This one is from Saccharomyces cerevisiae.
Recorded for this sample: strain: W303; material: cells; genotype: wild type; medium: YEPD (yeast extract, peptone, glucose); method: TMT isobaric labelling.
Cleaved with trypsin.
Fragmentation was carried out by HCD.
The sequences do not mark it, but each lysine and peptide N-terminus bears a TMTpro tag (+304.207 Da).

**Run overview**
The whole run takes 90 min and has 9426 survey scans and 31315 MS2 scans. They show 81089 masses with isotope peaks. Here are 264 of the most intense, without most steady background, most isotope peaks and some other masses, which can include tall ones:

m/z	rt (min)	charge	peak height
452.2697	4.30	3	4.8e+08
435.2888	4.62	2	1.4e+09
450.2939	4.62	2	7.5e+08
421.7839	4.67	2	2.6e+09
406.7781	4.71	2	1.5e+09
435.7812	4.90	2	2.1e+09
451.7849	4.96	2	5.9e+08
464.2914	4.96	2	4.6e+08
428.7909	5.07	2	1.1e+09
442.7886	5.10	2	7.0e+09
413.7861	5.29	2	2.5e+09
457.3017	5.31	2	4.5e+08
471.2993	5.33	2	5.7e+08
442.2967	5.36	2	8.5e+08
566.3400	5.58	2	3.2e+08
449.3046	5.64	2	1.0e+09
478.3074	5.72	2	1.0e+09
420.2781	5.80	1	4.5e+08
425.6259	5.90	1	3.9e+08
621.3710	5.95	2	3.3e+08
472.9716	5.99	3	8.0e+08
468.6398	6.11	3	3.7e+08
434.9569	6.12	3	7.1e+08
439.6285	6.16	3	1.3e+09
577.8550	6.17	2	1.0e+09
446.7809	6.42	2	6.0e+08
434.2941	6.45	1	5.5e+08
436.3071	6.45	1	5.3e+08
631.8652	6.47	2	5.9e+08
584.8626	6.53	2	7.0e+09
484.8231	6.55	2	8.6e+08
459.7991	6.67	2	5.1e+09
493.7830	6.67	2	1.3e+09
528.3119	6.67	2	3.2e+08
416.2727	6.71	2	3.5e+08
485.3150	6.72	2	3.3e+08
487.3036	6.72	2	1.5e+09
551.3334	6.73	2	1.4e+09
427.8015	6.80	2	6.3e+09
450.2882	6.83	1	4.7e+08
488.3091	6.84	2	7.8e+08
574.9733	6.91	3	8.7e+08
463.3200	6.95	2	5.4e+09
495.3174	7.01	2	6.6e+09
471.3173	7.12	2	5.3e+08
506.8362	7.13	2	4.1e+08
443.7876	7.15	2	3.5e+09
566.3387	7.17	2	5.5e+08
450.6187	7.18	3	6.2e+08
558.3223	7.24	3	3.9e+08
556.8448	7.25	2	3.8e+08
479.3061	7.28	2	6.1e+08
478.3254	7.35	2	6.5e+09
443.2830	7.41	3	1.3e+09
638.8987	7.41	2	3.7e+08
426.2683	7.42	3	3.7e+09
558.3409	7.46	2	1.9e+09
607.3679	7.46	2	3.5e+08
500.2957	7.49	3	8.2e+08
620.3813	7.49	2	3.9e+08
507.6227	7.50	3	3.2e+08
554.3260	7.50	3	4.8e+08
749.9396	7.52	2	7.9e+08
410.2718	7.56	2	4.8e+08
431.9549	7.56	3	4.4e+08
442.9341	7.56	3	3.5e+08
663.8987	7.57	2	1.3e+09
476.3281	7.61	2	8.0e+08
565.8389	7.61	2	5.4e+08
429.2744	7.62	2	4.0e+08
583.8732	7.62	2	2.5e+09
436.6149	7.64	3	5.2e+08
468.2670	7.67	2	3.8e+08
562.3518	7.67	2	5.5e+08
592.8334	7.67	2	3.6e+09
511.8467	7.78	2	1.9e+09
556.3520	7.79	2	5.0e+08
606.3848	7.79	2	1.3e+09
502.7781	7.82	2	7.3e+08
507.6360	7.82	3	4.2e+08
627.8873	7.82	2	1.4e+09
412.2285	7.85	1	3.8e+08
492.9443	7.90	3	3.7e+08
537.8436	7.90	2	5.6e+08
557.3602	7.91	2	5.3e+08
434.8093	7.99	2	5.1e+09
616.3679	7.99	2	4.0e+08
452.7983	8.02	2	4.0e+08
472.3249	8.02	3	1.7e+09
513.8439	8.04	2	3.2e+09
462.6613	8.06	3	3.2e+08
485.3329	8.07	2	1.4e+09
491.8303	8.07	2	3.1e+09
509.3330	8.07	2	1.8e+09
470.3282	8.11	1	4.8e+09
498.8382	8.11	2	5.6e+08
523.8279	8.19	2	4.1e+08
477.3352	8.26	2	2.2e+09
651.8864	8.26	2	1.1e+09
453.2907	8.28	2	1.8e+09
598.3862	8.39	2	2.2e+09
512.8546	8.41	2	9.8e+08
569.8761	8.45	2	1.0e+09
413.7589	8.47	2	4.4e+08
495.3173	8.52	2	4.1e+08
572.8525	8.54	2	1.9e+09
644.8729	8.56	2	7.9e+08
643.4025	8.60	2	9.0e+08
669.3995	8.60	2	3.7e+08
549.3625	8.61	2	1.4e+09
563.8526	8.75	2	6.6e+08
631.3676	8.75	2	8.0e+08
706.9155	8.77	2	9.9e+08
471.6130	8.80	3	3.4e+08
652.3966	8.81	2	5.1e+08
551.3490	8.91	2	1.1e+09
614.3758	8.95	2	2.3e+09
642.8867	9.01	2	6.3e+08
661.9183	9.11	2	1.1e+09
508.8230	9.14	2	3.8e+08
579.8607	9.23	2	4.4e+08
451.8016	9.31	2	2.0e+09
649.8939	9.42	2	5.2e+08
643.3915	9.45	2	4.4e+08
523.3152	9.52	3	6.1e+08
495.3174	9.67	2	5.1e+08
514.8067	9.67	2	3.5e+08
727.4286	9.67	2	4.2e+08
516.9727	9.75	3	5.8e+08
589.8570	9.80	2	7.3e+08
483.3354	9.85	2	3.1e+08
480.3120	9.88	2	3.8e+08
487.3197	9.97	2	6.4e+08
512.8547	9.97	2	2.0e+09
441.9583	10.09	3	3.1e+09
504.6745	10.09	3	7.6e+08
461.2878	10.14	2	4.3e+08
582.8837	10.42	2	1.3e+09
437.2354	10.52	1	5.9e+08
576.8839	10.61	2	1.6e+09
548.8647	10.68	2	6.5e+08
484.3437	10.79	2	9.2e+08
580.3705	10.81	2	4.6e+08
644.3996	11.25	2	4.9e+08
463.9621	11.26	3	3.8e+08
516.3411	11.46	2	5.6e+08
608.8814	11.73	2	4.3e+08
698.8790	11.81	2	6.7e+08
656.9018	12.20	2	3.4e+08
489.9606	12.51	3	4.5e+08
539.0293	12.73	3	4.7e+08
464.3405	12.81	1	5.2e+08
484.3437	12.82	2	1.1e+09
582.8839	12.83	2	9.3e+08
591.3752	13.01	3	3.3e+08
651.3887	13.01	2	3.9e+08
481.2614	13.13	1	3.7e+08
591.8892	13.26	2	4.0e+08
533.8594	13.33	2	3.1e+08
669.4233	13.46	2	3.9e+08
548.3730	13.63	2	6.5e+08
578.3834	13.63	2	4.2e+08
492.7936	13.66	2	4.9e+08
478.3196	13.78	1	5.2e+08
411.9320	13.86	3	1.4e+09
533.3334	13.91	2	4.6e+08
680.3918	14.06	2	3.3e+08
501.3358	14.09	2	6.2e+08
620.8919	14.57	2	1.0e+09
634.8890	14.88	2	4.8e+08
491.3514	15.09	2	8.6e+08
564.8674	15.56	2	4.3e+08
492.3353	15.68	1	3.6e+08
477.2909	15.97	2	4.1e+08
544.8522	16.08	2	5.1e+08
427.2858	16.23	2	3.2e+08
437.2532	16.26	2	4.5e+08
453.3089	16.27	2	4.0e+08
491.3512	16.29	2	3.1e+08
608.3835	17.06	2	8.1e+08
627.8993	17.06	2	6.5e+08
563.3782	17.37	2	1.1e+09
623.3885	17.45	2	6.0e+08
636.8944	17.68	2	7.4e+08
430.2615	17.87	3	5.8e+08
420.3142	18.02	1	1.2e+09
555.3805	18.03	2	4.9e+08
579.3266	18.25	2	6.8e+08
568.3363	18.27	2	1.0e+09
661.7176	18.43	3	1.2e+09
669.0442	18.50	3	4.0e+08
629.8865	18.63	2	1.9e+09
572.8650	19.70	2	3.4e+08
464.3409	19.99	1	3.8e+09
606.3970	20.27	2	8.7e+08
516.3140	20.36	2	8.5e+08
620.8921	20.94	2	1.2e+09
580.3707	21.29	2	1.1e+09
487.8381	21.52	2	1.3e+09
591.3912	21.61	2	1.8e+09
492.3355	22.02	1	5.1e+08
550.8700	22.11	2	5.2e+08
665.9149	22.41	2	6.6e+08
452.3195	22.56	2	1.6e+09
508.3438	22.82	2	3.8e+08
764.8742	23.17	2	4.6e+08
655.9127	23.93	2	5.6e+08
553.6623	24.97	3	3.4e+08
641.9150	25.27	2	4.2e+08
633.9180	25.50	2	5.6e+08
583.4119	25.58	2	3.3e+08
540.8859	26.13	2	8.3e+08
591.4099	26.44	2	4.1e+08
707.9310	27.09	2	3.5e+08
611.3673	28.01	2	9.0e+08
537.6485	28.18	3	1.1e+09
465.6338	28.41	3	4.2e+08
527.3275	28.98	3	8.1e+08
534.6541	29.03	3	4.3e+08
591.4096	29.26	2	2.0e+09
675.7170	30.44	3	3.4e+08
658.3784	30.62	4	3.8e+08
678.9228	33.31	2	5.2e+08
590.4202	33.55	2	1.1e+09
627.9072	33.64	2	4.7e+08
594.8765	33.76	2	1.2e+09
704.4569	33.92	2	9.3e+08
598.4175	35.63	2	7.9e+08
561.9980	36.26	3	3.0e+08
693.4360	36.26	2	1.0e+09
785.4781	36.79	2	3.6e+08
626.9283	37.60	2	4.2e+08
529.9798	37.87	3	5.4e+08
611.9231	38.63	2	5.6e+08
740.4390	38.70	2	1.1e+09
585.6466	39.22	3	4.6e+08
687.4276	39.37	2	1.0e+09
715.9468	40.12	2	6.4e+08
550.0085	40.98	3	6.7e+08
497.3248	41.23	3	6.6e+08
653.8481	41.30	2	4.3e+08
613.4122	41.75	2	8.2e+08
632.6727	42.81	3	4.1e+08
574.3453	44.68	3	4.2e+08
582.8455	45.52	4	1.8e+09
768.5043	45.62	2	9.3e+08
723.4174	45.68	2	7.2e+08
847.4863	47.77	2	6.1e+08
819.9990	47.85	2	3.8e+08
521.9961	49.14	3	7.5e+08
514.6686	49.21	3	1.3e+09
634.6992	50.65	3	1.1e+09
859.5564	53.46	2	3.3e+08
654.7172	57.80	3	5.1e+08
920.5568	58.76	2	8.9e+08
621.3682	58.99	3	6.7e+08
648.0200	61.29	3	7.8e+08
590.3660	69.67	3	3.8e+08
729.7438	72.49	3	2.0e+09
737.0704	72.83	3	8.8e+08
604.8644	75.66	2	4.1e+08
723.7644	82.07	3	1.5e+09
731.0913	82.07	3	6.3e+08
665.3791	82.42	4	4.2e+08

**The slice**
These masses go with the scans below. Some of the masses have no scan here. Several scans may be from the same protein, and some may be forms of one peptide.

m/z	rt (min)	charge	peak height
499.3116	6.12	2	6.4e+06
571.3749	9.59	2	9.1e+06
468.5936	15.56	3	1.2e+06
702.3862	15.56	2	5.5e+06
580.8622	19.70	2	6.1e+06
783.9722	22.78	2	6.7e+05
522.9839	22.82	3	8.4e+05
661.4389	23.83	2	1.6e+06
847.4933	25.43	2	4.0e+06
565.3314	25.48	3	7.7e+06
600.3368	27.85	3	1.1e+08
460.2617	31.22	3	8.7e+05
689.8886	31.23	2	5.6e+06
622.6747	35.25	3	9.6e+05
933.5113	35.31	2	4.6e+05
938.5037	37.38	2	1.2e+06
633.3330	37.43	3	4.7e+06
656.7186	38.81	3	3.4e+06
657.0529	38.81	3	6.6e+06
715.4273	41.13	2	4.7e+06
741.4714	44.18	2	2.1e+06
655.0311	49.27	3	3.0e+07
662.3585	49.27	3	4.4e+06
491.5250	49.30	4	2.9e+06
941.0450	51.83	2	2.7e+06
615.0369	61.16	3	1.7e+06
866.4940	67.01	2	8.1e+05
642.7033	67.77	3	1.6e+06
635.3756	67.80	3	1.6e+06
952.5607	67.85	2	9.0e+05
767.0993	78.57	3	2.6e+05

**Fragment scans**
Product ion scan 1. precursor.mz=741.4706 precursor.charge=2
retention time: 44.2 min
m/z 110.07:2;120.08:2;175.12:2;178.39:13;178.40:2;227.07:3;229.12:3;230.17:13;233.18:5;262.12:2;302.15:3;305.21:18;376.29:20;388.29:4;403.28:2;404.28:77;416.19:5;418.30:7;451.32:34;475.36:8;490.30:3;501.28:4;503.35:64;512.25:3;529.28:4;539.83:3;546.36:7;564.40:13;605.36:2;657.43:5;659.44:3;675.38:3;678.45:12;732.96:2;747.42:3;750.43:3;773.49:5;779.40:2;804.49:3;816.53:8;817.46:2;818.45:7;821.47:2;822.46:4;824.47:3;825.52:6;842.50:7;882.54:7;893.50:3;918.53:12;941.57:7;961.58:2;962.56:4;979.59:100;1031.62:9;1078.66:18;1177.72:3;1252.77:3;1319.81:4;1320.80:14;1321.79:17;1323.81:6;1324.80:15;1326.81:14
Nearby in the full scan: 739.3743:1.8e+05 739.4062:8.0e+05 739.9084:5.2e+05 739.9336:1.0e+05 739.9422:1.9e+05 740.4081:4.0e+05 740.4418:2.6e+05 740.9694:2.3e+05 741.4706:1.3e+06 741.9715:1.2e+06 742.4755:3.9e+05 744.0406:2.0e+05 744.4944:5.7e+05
Hits:
- VVPGFNIK (very strong)
Fragment matches: 120.08 imm. F, 262.12 internal FN, 302.15 internal PGF, 305.21 whole tag, 376.29 a1, 404.28 b1, 416.19 internal PGFN, 451.32 y1, 475.36 a2, 490.30 y6^2+, 503.35 b2, 529.28 internal PGFNI, 539.83 y7^2+, 564.40 y2, 657.43 b4, 678.45 y3, 732.96 precursor-17^2+, 804.49 b5, 825.52 y4, 882.54 y5, 918.53 b6, 962.56 y6-17, 979.59 y6, 1031.62 b7, 1078.66 y7

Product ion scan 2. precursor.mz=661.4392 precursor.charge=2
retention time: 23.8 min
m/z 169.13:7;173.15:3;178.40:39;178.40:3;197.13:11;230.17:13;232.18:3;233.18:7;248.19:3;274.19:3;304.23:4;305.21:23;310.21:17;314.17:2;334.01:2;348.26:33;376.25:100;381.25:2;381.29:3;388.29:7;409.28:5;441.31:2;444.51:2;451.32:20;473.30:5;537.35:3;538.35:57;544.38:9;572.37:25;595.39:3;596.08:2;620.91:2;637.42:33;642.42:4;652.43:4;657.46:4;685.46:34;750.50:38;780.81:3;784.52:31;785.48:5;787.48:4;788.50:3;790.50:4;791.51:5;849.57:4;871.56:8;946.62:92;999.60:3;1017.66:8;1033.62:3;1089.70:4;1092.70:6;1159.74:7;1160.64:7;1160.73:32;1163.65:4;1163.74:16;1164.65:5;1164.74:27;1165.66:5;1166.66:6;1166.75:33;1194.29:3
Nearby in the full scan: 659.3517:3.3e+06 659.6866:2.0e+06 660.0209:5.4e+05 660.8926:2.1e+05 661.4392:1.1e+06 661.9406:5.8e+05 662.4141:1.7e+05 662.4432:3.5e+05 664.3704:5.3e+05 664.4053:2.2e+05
Hits:
- APVLVSK (very strong)
Fragment matches: 169.13 internal PV-28, 197.13 internal PV, 305.21 whole tag, 310.21 internal PVL, 348.26 a1, 376.25 b1, 409.28 internal PVLV, 451.32 y1, 473.30 b2, 538.35 y2, 544.38 a3, 572.37 b3, 637.42 y3, 652.43 precursor-18^2+, 657.46 a4, 685.46 b4, 750.50 y4, 784.52 b5, 849.57 y5, 871.56 b6, 946.62 y6

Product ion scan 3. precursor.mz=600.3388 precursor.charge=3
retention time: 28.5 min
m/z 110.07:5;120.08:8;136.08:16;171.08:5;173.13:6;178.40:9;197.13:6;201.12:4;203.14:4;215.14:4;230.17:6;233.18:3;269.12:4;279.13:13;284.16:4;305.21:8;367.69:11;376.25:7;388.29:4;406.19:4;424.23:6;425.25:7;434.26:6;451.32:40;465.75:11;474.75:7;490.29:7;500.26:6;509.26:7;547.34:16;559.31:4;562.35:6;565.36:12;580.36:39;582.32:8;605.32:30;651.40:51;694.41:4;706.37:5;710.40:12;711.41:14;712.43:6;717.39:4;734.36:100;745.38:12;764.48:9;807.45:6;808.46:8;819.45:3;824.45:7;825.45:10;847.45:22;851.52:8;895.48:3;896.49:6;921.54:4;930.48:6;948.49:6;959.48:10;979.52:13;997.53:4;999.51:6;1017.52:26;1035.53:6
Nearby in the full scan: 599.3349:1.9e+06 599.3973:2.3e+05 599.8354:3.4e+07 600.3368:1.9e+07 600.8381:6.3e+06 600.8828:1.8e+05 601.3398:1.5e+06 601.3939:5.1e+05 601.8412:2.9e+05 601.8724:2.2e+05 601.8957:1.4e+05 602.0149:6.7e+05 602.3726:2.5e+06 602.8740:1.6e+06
Hits:
- ANDELTSLAEK (very strong)
Fragment matches: 173.13 internal SL-28, 197.13 internal LT-18, 201.12 internal SL, 215.14 internal LT, 305.21 whole tag, 376.25 b1, 451.32 y1, 490.29 b2, 562.35 y2-18, 580.36 y2, 605.32 b3, 651.40 y3, 706.37 a4, 734.36 b4, 764.48 y4, 819.45 a5, 847.45 b5, 851.52 y5, 930.48 b6-18, 948.49 b6, 1017.52 b7-18, 1035.53 b7

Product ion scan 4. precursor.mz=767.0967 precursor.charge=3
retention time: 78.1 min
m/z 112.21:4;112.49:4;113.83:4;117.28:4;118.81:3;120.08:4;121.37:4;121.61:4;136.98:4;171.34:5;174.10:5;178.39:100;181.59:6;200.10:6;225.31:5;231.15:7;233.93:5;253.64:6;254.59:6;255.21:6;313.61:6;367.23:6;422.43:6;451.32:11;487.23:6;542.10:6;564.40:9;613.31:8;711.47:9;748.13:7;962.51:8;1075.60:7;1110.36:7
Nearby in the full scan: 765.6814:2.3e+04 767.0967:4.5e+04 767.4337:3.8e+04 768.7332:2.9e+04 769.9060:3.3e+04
Hits: unknown

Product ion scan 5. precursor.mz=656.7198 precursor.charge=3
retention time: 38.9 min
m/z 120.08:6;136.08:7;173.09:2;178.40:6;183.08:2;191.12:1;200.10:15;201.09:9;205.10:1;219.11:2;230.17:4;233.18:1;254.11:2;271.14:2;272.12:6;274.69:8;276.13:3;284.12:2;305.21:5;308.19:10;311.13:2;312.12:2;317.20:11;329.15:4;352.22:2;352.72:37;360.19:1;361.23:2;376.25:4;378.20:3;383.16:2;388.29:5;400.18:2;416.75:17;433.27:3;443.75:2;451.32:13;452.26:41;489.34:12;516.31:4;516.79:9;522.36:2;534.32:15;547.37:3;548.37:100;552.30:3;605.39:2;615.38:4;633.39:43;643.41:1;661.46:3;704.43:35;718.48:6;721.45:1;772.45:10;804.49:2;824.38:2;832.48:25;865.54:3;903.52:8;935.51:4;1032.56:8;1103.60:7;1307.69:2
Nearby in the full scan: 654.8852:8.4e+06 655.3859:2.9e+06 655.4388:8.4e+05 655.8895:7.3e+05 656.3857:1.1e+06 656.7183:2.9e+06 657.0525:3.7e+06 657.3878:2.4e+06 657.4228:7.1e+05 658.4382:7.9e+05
Hits:
- GATVAQAEAFGIPK (very strong)
Fragment matches: 120.08 imm. F, 173.09 internal AT, 183.08 internal AE-18, 191.12 internal AF-28, 200.10 internal AQ, 201.09 internal AE, 205.10 internal FG, 219.11 internal AF, 254.11 internal AEA-18, 271.14 internal AQA, 272.12 internal AEA, 274.69 y2^2+, 276.13 internal AFG, 305.21 whole tag, 311.13 internal QAE-18, 329.15 internal QAE, 400.18 internal AQAE, 433.27 b2, 451.32 y1, 516.31 b3-18, 534.32 b3, 548.37 y2, 605.39 a4, 615.38 b4-18, 633.39 b4, 661.46 y3, 704.43 b5, 718.48 y4, 804.49 a6, 832.48 b6, 865.54 y5, 903.52 b7, 1032.56 b8, 1103.60 b9, 1307.69 b11

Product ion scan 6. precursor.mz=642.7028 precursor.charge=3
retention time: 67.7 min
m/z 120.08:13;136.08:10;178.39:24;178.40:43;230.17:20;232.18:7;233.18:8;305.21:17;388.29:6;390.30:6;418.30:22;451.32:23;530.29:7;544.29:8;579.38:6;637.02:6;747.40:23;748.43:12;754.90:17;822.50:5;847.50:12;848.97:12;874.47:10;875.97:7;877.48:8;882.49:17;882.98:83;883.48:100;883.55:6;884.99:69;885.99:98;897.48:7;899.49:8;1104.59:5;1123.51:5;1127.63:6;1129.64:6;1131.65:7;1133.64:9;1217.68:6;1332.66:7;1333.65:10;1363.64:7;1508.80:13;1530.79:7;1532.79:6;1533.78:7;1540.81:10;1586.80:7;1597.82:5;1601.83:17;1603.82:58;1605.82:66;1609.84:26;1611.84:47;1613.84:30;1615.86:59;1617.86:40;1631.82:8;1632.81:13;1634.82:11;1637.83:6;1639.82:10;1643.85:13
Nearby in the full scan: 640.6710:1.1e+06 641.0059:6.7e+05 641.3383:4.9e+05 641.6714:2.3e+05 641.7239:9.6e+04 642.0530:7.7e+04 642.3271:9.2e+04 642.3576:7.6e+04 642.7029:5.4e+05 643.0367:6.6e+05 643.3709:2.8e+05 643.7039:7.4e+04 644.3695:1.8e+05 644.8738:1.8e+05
Hits:
- LYQLNEFLGAK + a sodium ion in place of a proton (+21.982 Da) (site open) (very weak)
Fragment matches: 120.08 imm. F, 136.08 imm. Y, 305.21 whole tag, 390.30 a1, 418.30 b1, 451.32 y1, 544.29 y7-17^2+, 579.38 y3, 637.02 precursor-17^3+, 754.90 y10^2+, 822.50 b4, 1104.59 y7, 1217.68 y8, 1508.80 y10

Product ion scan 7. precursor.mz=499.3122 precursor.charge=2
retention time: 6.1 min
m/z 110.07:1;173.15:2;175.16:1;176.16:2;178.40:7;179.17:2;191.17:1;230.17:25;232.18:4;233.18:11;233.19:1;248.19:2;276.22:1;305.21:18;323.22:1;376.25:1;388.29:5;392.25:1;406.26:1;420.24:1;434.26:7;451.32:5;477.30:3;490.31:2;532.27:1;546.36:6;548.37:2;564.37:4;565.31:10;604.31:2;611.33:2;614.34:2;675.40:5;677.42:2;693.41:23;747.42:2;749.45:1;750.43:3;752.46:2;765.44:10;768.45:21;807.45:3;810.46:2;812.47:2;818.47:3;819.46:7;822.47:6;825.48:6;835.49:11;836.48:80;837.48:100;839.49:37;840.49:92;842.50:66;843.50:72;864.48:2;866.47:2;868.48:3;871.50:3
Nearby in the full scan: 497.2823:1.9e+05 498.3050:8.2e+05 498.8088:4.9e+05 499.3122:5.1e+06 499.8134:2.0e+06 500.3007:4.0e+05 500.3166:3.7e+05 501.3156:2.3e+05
Hits: not identified

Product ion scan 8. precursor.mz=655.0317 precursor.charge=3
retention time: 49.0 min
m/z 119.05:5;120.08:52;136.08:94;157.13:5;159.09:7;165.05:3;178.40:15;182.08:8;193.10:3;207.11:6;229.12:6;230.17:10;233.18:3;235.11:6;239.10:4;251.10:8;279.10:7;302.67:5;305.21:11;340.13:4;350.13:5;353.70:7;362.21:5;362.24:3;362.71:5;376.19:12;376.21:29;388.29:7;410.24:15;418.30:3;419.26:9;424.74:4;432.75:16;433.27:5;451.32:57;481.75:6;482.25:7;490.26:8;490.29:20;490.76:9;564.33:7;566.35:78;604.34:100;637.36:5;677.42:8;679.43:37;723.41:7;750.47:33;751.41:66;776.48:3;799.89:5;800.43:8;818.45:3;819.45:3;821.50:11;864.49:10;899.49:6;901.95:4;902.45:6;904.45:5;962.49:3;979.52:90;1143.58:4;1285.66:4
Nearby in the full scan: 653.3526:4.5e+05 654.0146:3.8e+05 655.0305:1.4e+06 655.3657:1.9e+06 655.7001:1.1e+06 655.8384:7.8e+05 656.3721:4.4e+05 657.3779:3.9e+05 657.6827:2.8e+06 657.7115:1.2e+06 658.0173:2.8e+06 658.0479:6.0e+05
Hits:
- GGANFLDYAAIDK (very strong)
Fragment matches: 120.08 imm. F, 136.08 imm. Y, 207.11 internal YA-28, 229.12 internal LD, 235.11 internal YA, 251.10 internal DY-28, 279.10 internal DY, 305.21 whole tag, 350.13 internal DYA, 362.24 b1, 376.19 internal FLD, 419.26 b2, 451.32 y1, 490.29 b3, 566.35 y2, 604.34 b4, 679.43 y3, 723.41 a5, 750.47 y4, 751.41 b5, 821.50 y5, 864.49 b6, 962.49 b7-17, 979.52 b7

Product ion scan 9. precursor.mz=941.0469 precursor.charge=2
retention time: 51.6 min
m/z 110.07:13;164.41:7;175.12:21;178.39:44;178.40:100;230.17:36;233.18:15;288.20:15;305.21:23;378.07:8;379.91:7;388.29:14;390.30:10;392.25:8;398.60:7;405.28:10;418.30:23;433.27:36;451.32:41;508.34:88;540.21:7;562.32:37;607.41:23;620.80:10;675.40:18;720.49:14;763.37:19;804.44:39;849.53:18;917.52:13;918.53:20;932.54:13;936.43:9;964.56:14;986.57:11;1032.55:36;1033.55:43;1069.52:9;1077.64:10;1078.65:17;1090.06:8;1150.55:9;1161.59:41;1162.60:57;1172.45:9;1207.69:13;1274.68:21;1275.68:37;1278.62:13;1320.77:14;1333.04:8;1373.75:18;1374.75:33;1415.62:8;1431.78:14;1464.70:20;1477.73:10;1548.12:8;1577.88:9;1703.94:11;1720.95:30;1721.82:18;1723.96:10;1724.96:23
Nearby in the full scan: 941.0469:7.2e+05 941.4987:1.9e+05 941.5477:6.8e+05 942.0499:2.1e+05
Hits:
- QELELDELVGK (very strong)
Fragment matches: 305.21 whole tag, 405.28 a1, 433.27 b1, 451.32 y1, 508.34 y2, 562.32 b2, 607.41 y3, 675.40 b3, 720.49 y4, 804.44 b4, 849.53 y5, 917.52 b5, 932.54 precursor-17^2+, 964.56 y6, 1032.55 b6, 1033.55 b6 13C, 1077.64 y7, 1161.59 b7, 1162.60 b7 13C, 1274.68 b8, 1373.75 b9, 1431.78 y10-17

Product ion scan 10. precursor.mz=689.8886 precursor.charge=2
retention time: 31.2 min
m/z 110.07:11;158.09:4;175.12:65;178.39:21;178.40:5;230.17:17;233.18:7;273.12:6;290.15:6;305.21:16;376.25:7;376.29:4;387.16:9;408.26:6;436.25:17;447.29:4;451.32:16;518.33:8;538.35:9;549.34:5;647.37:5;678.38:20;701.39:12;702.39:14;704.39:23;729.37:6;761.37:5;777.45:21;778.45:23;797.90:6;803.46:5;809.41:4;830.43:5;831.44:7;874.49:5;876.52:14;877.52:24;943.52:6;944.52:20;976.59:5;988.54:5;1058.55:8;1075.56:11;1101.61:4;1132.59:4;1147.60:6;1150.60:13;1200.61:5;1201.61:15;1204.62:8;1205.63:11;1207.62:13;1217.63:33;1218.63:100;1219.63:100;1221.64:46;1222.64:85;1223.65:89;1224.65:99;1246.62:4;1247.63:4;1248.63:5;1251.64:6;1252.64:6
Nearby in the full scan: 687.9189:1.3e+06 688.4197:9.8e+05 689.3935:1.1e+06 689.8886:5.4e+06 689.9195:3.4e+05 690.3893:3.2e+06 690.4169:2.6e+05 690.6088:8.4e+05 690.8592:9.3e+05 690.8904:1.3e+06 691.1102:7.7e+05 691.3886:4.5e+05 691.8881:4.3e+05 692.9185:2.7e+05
Hits:
- MIEVVVNDR (very strong)
Fragment matches: 158.09 y1-17, 175.12 y1, 273.12 y2-17, 290.15 y2, 305.21 whole tag, 387.16 y3-17, 408.26 a1, 436.25 b1, 549.34 b2, 678.38 b3, 701.39 y6, 777.45 b4, 830.43 y7, 876.52 b5, 943.52 y8

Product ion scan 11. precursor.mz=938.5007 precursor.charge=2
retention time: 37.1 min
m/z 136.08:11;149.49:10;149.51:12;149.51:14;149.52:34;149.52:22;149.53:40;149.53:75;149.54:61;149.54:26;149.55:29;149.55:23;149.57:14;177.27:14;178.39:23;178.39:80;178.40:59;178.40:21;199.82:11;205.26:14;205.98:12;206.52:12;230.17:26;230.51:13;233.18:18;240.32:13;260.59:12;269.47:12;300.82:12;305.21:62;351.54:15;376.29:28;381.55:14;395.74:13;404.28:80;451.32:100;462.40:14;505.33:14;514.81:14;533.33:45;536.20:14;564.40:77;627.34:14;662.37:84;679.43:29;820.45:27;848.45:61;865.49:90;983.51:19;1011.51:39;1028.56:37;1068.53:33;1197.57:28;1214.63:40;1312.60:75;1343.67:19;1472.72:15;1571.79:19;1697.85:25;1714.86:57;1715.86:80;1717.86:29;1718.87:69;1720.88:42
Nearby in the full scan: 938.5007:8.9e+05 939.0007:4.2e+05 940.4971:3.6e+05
Hits:
- VEEWYGEDLK (very strong)
Fragment matches: 136.08 imm. Y, 305.21 whole tag, 376.29 a1, 404.28 b1, 451.32 y1, 505.33 a2, 533.33 b2, 564.40 y2, 662.37 b3, 679.43 y3, 820.45 a4, 848.45 b4, 865.49 y5, 983.51 a5, 1011.51 b5, 1028.56 y6, 1068.53 b6, 1197.57 b7, 1214.63 y7, 1312.60 b8, 1343.67 y8, 1472.72 y9

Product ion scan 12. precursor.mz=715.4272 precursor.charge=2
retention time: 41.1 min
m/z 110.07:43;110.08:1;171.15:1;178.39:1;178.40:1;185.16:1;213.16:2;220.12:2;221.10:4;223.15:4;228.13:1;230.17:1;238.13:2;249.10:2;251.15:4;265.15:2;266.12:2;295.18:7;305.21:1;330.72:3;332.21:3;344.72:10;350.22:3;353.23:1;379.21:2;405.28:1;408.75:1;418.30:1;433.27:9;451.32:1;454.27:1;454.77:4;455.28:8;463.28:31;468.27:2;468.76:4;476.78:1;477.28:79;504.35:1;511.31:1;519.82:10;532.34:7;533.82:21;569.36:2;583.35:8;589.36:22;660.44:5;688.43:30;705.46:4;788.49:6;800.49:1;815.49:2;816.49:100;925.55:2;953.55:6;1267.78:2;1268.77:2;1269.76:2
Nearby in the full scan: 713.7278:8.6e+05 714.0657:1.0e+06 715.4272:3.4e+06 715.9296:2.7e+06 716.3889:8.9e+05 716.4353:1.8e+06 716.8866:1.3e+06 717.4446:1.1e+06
Hits:
- QVGVQHIVVF (very strong)
Fragment matches: 110.07 imm. H, 185.16 internal IV-28, 213.16 internal IV, 223.15 internal HI-28, 228.13 internal VQ, 238.13 internal QH-28, 251.15 internal HI, 265.15 y2, 266.12 internal QH, 305.21 whole tag, 350.22 internal HIV, 379.21 internal QHI, 405.28 a1, 433.27 b1, 468.27 b6-18^2+, 468.76 b6-17^2+, 477.28 b6^2+, 504.35 a2, 532.34 b2, 533.82 b7^2+, 583.35 b8^2+, 589.36 b3, 660.44 a4, 688.43 b4, 788.49 a5, 816.49 b5, 925.55 a6, 953.55 b6

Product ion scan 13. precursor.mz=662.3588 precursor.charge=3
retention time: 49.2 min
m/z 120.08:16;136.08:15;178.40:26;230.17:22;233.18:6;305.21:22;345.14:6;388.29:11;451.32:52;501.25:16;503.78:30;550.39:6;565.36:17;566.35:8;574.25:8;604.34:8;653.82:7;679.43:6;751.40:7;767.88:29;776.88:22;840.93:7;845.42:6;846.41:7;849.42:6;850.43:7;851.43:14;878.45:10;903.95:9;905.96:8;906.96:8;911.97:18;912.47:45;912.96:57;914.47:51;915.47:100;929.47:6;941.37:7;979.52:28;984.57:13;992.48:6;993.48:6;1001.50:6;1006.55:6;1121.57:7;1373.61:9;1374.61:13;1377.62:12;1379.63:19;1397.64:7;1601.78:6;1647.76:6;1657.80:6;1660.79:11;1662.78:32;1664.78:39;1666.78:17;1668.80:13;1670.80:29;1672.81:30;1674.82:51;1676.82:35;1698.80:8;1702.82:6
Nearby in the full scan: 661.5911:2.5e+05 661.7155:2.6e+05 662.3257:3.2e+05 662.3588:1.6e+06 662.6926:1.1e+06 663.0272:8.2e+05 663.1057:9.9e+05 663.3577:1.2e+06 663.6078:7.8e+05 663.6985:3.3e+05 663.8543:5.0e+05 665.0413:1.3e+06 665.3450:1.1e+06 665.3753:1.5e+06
Hits:
- GGANFLDYAAIDK + a sodium ion in place of a proton (+21.982 Da) (site open) (weak)
Fragment matches: 120.08 imm. F, 136.08 imm. Y, 305.21 whole tag, 451.32 y1, 566.35 y2, 604.34 b4, 679.43 y3, 751.40 b5, 984.57 y6, 1001.50 b7, 1121.57 y7

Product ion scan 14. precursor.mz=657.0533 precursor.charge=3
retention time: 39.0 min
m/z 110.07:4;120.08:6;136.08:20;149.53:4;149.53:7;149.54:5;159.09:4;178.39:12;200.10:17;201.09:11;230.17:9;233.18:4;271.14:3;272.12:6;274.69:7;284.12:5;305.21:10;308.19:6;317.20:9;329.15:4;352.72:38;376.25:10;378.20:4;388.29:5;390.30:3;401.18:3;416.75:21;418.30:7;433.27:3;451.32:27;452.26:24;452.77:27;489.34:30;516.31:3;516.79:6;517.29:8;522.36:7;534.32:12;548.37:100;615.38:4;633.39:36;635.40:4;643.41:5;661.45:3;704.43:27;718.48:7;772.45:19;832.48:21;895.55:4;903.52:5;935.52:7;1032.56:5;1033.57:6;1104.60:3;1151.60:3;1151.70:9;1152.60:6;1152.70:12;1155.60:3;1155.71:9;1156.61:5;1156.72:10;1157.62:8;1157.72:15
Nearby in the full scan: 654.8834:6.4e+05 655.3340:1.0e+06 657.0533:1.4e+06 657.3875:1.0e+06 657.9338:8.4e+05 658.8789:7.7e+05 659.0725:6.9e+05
Hits:
- GATVAQAEAFGIPK selected as M+1 (very strong)
Fragment matches: 120.08 imm. F, 271.14 internal AQA, 272.12 internal AEA, 274.69 y2^2+, 305.21 whole tag, 329.15 internal QAE, 433.27 b2, 451.32 y1, 516.31 b3-18, 534.32 b3, 548.37 y2, 615.38 b4-18, 633.39 b4, 661.45 y3, 704.43 b5, 718.48 y4, 832.48 b6, 903.52 b7, 1032.56 b8, 1033.57 b8 13C

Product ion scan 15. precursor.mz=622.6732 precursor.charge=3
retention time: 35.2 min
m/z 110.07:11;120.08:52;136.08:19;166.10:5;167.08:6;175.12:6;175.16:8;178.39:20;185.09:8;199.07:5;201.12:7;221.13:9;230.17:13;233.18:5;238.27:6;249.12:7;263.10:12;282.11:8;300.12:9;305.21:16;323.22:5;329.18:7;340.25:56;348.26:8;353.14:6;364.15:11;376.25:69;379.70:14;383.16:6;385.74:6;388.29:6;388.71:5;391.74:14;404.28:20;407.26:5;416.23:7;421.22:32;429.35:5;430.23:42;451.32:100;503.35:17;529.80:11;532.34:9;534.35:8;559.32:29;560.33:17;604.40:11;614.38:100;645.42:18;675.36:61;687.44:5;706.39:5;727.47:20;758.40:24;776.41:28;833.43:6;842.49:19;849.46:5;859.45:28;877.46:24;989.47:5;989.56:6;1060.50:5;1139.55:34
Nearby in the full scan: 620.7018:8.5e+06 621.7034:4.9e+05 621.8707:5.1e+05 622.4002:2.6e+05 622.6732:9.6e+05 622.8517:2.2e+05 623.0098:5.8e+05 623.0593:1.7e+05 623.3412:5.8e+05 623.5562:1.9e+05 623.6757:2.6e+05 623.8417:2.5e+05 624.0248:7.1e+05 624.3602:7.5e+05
Hits:
- APSDTTFDLYK (very strong)
Fragment matches: 120.08 imm. F, 136.08 imm. Y, 167.08 internal PS-18, 185.09 internal PS, 221.13 internal TF-28, 249.12 internal TF, 263.10 internal FD, 282.11 internal PSD-18, 300.12 internal PSD, 305.21 whole tag, 348.26 a1, 364.15 internal TFD, 376.25 b1, 451.32 y1, 532.34 a3, 560.33 b3, 614.38 y2, 675.36 b4, 727.47 y3, 758.40 b5-18, 776.41 b5, 842.49 y4, 849.46 a6, 859.45 b6-18, 877.46 b6, 989.56 y5, 1139.55 b8

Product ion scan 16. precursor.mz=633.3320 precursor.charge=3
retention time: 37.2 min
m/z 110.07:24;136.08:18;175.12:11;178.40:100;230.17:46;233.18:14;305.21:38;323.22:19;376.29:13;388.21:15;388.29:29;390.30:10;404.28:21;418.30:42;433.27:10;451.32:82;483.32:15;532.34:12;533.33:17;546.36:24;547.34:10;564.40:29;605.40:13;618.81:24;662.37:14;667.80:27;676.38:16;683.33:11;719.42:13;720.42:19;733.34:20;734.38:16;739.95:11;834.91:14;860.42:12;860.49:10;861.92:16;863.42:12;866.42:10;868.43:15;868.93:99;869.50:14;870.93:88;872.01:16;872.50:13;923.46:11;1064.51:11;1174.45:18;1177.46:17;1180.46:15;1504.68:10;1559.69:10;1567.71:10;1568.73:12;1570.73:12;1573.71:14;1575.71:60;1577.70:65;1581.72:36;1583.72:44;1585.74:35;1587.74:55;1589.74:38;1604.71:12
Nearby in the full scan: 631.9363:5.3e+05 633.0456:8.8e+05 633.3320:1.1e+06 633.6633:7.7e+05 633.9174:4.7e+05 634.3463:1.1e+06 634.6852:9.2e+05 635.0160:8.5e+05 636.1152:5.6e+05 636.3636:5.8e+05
Hits:
- VEEWYGEDLK with a sodium ion in place of a proton (+21.982 Da); the site is not settled (weak)
Fragment matches: 136.08 imm. Y, 305.21 whole tag, 376.29 a1, 404.28 b1, 451.32 y1, 533.33 b2, 564.40 y2, 618.81 y7^2+, 662.37 b3, 683.33 y8^2+

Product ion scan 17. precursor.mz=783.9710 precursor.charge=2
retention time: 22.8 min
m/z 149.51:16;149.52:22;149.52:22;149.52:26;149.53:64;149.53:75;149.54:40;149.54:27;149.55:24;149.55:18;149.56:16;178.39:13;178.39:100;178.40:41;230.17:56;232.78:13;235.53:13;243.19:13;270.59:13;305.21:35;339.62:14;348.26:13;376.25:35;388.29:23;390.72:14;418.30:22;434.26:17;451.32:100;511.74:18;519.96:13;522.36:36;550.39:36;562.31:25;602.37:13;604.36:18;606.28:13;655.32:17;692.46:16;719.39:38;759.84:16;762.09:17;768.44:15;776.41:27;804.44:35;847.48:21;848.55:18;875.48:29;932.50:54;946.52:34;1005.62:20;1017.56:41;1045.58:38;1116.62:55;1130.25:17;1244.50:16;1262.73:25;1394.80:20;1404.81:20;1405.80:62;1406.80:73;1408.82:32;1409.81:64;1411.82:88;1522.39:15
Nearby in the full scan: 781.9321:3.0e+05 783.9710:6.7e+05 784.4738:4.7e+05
Hits:
- AIDDGVAAVK (very strong)
Fragment matches: 305.21 whole tag, 348.26 a1, 376.25 b1, 451.32 y1, 550.39 y2, 604.36 b3, 692.46 y4, 719.39 b4, 776.41 b5, 847.48 a6, 848.55 y6, 875.48 b6, 946.52 b7, 1017.56 b8, 1116.62 b9

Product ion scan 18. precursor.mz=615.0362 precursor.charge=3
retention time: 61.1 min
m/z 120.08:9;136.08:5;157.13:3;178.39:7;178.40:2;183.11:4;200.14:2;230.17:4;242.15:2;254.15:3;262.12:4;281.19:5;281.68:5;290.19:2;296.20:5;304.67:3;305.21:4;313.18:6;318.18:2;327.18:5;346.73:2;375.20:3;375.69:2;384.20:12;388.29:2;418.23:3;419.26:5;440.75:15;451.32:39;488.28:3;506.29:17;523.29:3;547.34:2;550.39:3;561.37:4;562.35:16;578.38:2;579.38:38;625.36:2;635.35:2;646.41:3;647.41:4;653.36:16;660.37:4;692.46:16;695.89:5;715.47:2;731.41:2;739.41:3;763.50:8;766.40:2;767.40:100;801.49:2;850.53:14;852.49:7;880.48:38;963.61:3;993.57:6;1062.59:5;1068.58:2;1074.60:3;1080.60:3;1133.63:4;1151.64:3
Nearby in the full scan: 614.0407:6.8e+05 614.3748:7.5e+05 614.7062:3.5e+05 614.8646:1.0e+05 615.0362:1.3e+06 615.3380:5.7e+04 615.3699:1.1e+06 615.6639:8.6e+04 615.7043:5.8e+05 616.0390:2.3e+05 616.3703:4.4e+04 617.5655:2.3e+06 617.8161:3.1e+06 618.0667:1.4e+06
Hits:
- NSFNILSAIQK (very strong)
Fragment matches: 120.08 imm. F, 242.15 internal IQ, 262.12 internal FN, 281.68 y2-17^2+, 290.19 y2^2+, 305.21 whole tag, 313.18 internal AIQ, 346.73 y3^2+, 419.26 b1, 451.32 y1, 488.28 b2-18, 506.29 b2, 561.37 y2-18, 562.35 y2-17, 579.38 y2, 625.36 a3, 635.35 b3-18, 653.36 b3, 692.46 y3, 739.41 a4, 763.50 y4, 767.40 b4, 850.53 y5, 852.49 a5, 880.48 b5, 963.61 y6, 993.57 b6, 1062.59 b7-18, 1080.60 b7, 1133.63 b8-18, 1151.64 b8

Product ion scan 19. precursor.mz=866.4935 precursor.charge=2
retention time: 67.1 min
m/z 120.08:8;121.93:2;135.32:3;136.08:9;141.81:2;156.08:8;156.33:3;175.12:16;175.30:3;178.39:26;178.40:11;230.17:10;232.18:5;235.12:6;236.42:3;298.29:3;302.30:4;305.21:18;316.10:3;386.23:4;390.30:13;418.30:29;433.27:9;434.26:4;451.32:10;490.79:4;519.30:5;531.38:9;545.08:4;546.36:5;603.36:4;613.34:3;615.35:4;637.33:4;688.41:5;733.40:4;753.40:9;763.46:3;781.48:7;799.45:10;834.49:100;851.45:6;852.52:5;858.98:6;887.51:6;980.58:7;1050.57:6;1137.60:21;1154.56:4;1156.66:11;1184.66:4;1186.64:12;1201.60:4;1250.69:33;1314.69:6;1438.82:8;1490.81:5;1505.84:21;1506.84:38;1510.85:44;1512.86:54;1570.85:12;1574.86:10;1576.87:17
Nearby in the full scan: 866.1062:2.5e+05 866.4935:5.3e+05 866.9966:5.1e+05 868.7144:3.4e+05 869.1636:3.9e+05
Hits:
- IISYAQGFM[+15.9949]LIR (very strong)
Fragment matches: 120.08 imm. F, 136.08 imm. Y, 175.12 y1, 305.21 whole tag, 390.30 a1, 418.30 b1, 531.38 b2, 688.41 y6-64, 763.46 b4-18, 781.48 b4, 834.49 precursor-64^2+, 852.52 b5, 887.51 y8-64, 980.58 b6, 1050.57 y9-64, 1137.60 y10-64, 1156.66 a8, 1184.66 b8, 1201.60 y10, 1250.69 y11-64, 1314.69 y11

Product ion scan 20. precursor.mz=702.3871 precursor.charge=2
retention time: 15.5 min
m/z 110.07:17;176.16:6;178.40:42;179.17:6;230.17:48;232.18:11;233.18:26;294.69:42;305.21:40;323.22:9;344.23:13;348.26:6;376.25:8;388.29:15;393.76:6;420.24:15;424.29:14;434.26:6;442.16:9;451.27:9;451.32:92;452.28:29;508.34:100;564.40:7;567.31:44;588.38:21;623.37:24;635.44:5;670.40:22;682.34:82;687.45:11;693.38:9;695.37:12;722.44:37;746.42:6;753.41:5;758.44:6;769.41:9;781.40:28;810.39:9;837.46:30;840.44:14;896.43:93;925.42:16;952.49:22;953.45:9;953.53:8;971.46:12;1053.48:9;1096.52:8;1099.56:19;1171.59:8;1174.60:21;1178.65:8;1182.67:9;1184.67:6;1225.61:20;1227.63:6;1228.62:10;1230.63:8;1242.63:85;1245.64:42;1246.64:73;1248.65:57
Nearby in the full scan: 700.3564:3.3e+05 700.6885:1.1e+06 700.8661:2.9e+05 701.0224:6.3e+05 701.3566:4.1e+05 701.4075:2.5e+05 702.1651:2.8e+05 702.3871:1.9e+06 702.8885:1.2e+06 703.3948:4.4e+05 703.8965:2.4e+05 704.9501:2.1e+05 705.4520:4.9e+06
Hits:
- FDDVDGK (very strong)
Fragment matches: 305.21 whole tag, 424.29 a1, 451.32 y1, 452.28 b1, 508.34 y2, 567.31 b2, 623.37 y3, 682.34 b3, 693.38 precursor-18^2+, 722.44 y4, 753.41 a4, 781.40 b4, 837.46 y5, 896.43 b5, 952.49 y6, 953.45 b6

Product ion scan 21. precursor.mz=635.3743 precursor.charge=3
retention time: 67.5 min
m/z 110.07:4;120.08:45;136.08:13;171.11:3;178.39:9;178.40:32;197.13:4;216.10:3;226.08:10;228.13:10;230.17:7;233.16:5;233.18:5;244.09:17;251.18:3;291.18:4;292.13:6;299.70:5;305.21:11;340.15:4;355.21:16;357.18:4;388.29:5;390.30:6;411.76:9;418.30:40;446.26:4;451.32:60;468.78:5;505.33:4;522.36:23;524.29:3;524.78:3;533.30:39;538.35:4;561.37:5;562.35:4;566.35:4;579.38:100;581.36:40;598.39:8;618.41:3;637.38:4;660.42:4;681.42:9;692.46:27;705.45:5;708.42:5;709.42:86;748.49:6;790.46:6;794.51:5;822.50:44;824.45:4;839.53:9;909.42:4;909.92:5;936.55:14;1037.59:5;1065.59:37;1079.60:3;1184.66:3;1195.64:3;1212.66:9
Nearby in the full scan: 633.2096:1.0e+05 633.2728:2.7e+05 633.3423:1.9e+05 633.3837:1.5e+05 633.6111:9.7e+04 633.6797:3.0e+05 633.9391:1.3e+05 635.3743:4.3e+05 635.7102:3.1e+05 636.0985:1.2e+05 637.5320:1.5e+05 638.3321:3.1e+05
Hits:
- LYQLNEFLGAK (very strong)
Fragment matches: 120.08 imm. F, 136.08 imm. Y, 171.11 internal LG, 216.10 internal NE-28, 226.08 internal NE-18, 228.13 internal LN, 244.09 internal NE, 292.13 internal YQ, 305.21 whole tag, 357.18 internal LNE, 390.30 a1, 411.76 y5-17^2+, 418.30 b1, 451.32 y1, 505.33 y2-17, 522.36 y2, 533.30 y7-17^2+, 561.37 y3-18, 562.35 y3-17, 579.38 y3, 581.36 b2, 681.42 a3, 692.46 y4, 709.42 b3, 794.51 a4, 822.50 b4, 839.53 y5, 936.55 b5, 1037.59 a6, 1065.59 b6, 1184.66 a7, 1195.64 b7-17, 1212.66 b7

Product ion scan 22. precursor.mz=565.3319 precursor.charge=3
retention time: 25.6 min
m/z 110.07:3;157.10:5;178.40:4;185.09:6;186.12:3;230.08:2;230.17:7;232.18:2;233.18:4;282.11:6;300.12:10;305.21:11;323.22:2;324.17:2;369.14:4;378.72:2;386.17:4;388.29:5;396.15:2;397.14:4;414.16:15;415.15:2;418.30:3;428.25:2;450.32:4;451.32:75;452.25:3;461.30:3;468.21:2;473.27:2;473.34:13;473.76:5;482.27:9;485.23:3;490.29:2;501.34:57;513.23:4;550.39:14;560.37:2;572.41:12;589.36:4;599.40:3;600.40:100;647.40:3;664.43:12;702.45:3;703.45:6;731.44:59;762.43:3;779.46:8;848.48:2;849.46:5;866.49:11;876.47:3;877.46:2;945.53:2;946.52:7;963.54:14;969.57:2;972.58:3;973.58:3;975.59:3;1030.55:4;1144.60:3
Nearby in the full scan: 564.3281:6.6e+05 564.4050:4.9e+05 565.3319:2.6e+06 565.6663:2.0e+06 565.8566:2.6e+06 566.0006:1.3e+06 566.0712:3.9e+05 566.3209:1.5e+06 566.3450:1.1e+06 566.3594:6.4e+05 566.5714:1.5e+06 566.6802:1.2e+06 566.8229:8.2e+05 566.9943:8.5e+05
Hits:
- PVVMPSDNVK (very strong)
Fragment matches: 157.10 internal PS-28, 185.09 internal PS, 230.08 internal DN, 282.11 internal PSD-18, 300.12 internal PSD, 305.21 whole tag, 414.16 internal PSDN, 451.32 y1, 473.27 y6-18^2+, 473.34 a2, 473.76 y6-17^2+, 482.27 y6^2+, 501.34 b2, 513.23 internal PSDNV, 550.39 y2, 572.41 a3, 600.40 b3, 647.40 y3-17, 664.43 y3, 703.45 a4, 731.44 b4, 762.43 y4-17, 779.46 y4, 848.48 y5-18, 849.46 y5-17, 866.49 y5, 945.53 y6-18, 946.52 y6-17, 963.54 y6, 1030.55 b7, 1144.60 b8

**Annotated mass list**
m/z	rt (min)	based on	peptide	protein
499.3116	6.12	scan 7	unknown	-
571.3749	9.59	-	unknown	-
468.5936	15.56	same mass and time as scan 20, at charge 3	FDDVDGK	GND1 (or a close relative)
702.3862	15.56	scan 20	FDDVDGK	GND1 (or a close relative)
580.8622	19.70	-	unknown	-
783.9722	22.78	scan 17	AIDDGVAAVK	CCT8
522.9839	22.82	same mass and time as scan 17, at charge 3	AIDDGVAAVK	CCT8
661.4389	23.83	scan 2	APVLVSK	RPA49
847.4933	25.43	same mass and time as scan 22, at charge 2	PVVMPSDNVK	SGN1
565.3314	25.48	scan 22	PVVMPSDNVK	SGN1
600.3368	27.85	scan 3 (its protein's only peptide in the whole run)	ANDELTSLAEK	RRP3 (rests on one peptide)
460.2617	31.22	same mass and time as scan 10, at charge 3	MIEVVVNDR	HUB1
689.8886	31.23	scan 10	MIEVVVNDR	HUB1
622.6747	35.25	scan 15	APSDTTFDLYK	RPA49
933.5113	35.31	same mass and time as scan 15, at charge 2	APSDTTFDLYK	RPA49
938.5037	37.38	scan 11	VEEWYGEDLK	ALO1
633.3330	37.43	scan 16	VEEWYGEDLK plus a sodium ion in place of a proton (+21.982 Da), site not determined (only a guess)	ALO1, if the peptide is right
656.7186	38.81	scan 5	GATVAQAEAFGIPK	RPA49
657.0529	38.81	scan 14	GATVAQAEAFGIPK selected as M+1	RPA49
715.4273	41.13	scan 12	QVGVQHIVVF	TUF1
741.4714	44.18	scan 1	VVPGFNIK	ALO1
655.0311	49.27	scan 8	GGANFLDYAAIDK	TUF1
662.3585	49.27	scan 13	GGANFLDYAAIDK, carrying a sodium ion in place of a proton (+21.982 Da) at an undetermined site (only a guess)	TUF1, if the peptide is right
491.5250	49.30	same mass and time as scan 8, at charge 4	GGANFLDYAAIDK	TUF1
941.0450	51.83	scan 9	QELELDELVGK	SGN1
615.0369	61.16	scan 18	NSFNILSAIQK	DBP5
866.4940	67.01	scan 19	IISYAQGFM[+15.9949]LIR	GND1 (or a close relative)
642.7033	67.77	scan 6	LYQLNEFLGAK, carrying a sodium ion in place of a proton (+21.982 Da) at an undetermined site (only a guess)	ALO1, if the peptide is right
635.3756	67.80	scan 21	LYQLNEFLGAK	ALO1
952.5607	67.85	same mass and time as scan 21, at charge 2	LYQLNEFLGAK	ALO1
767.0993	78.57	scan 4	unknown	-

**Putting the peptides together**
- Scans 1, 11 and 21: 3 peptides of D-arabinono-1,4-lactone oxidase (ALO1, P54783). These scans cover residues 99-109, 190-197 and 482-491 of its 526 residues. Scans 6 and 16 may belong here too.
- Scans 2, 5, 14 and 15: 3 peptides of DNA-directed RNA polymerase I subunit RPA49 (RPA49, Q01080). These scans cover residues 32-42, 93-99 and 373-386 of its 415 residues.
- Scans 8 and 12: 2 peptides of Elongation factor Tu, mitochondrial (TUF1, P02992). These scans cover residues 76-88 and 161-170 of its 437 residues. Scan 13 may belong here too.
- Scans 9 and 22: 2 peptides of RNA-binding protein SGN1 (SGN1, P40561). These scans cover residues 26-36 and 232-241 of its 250 residues.
- Scans 19 and 20: 2 peptides of 6-phosphogluconate dehydrogenase, decarboxylating 1 (GND1, P38720). These scans cover residues 240-246 and 331-342 of its 489 residues. Each could also come from a close relative.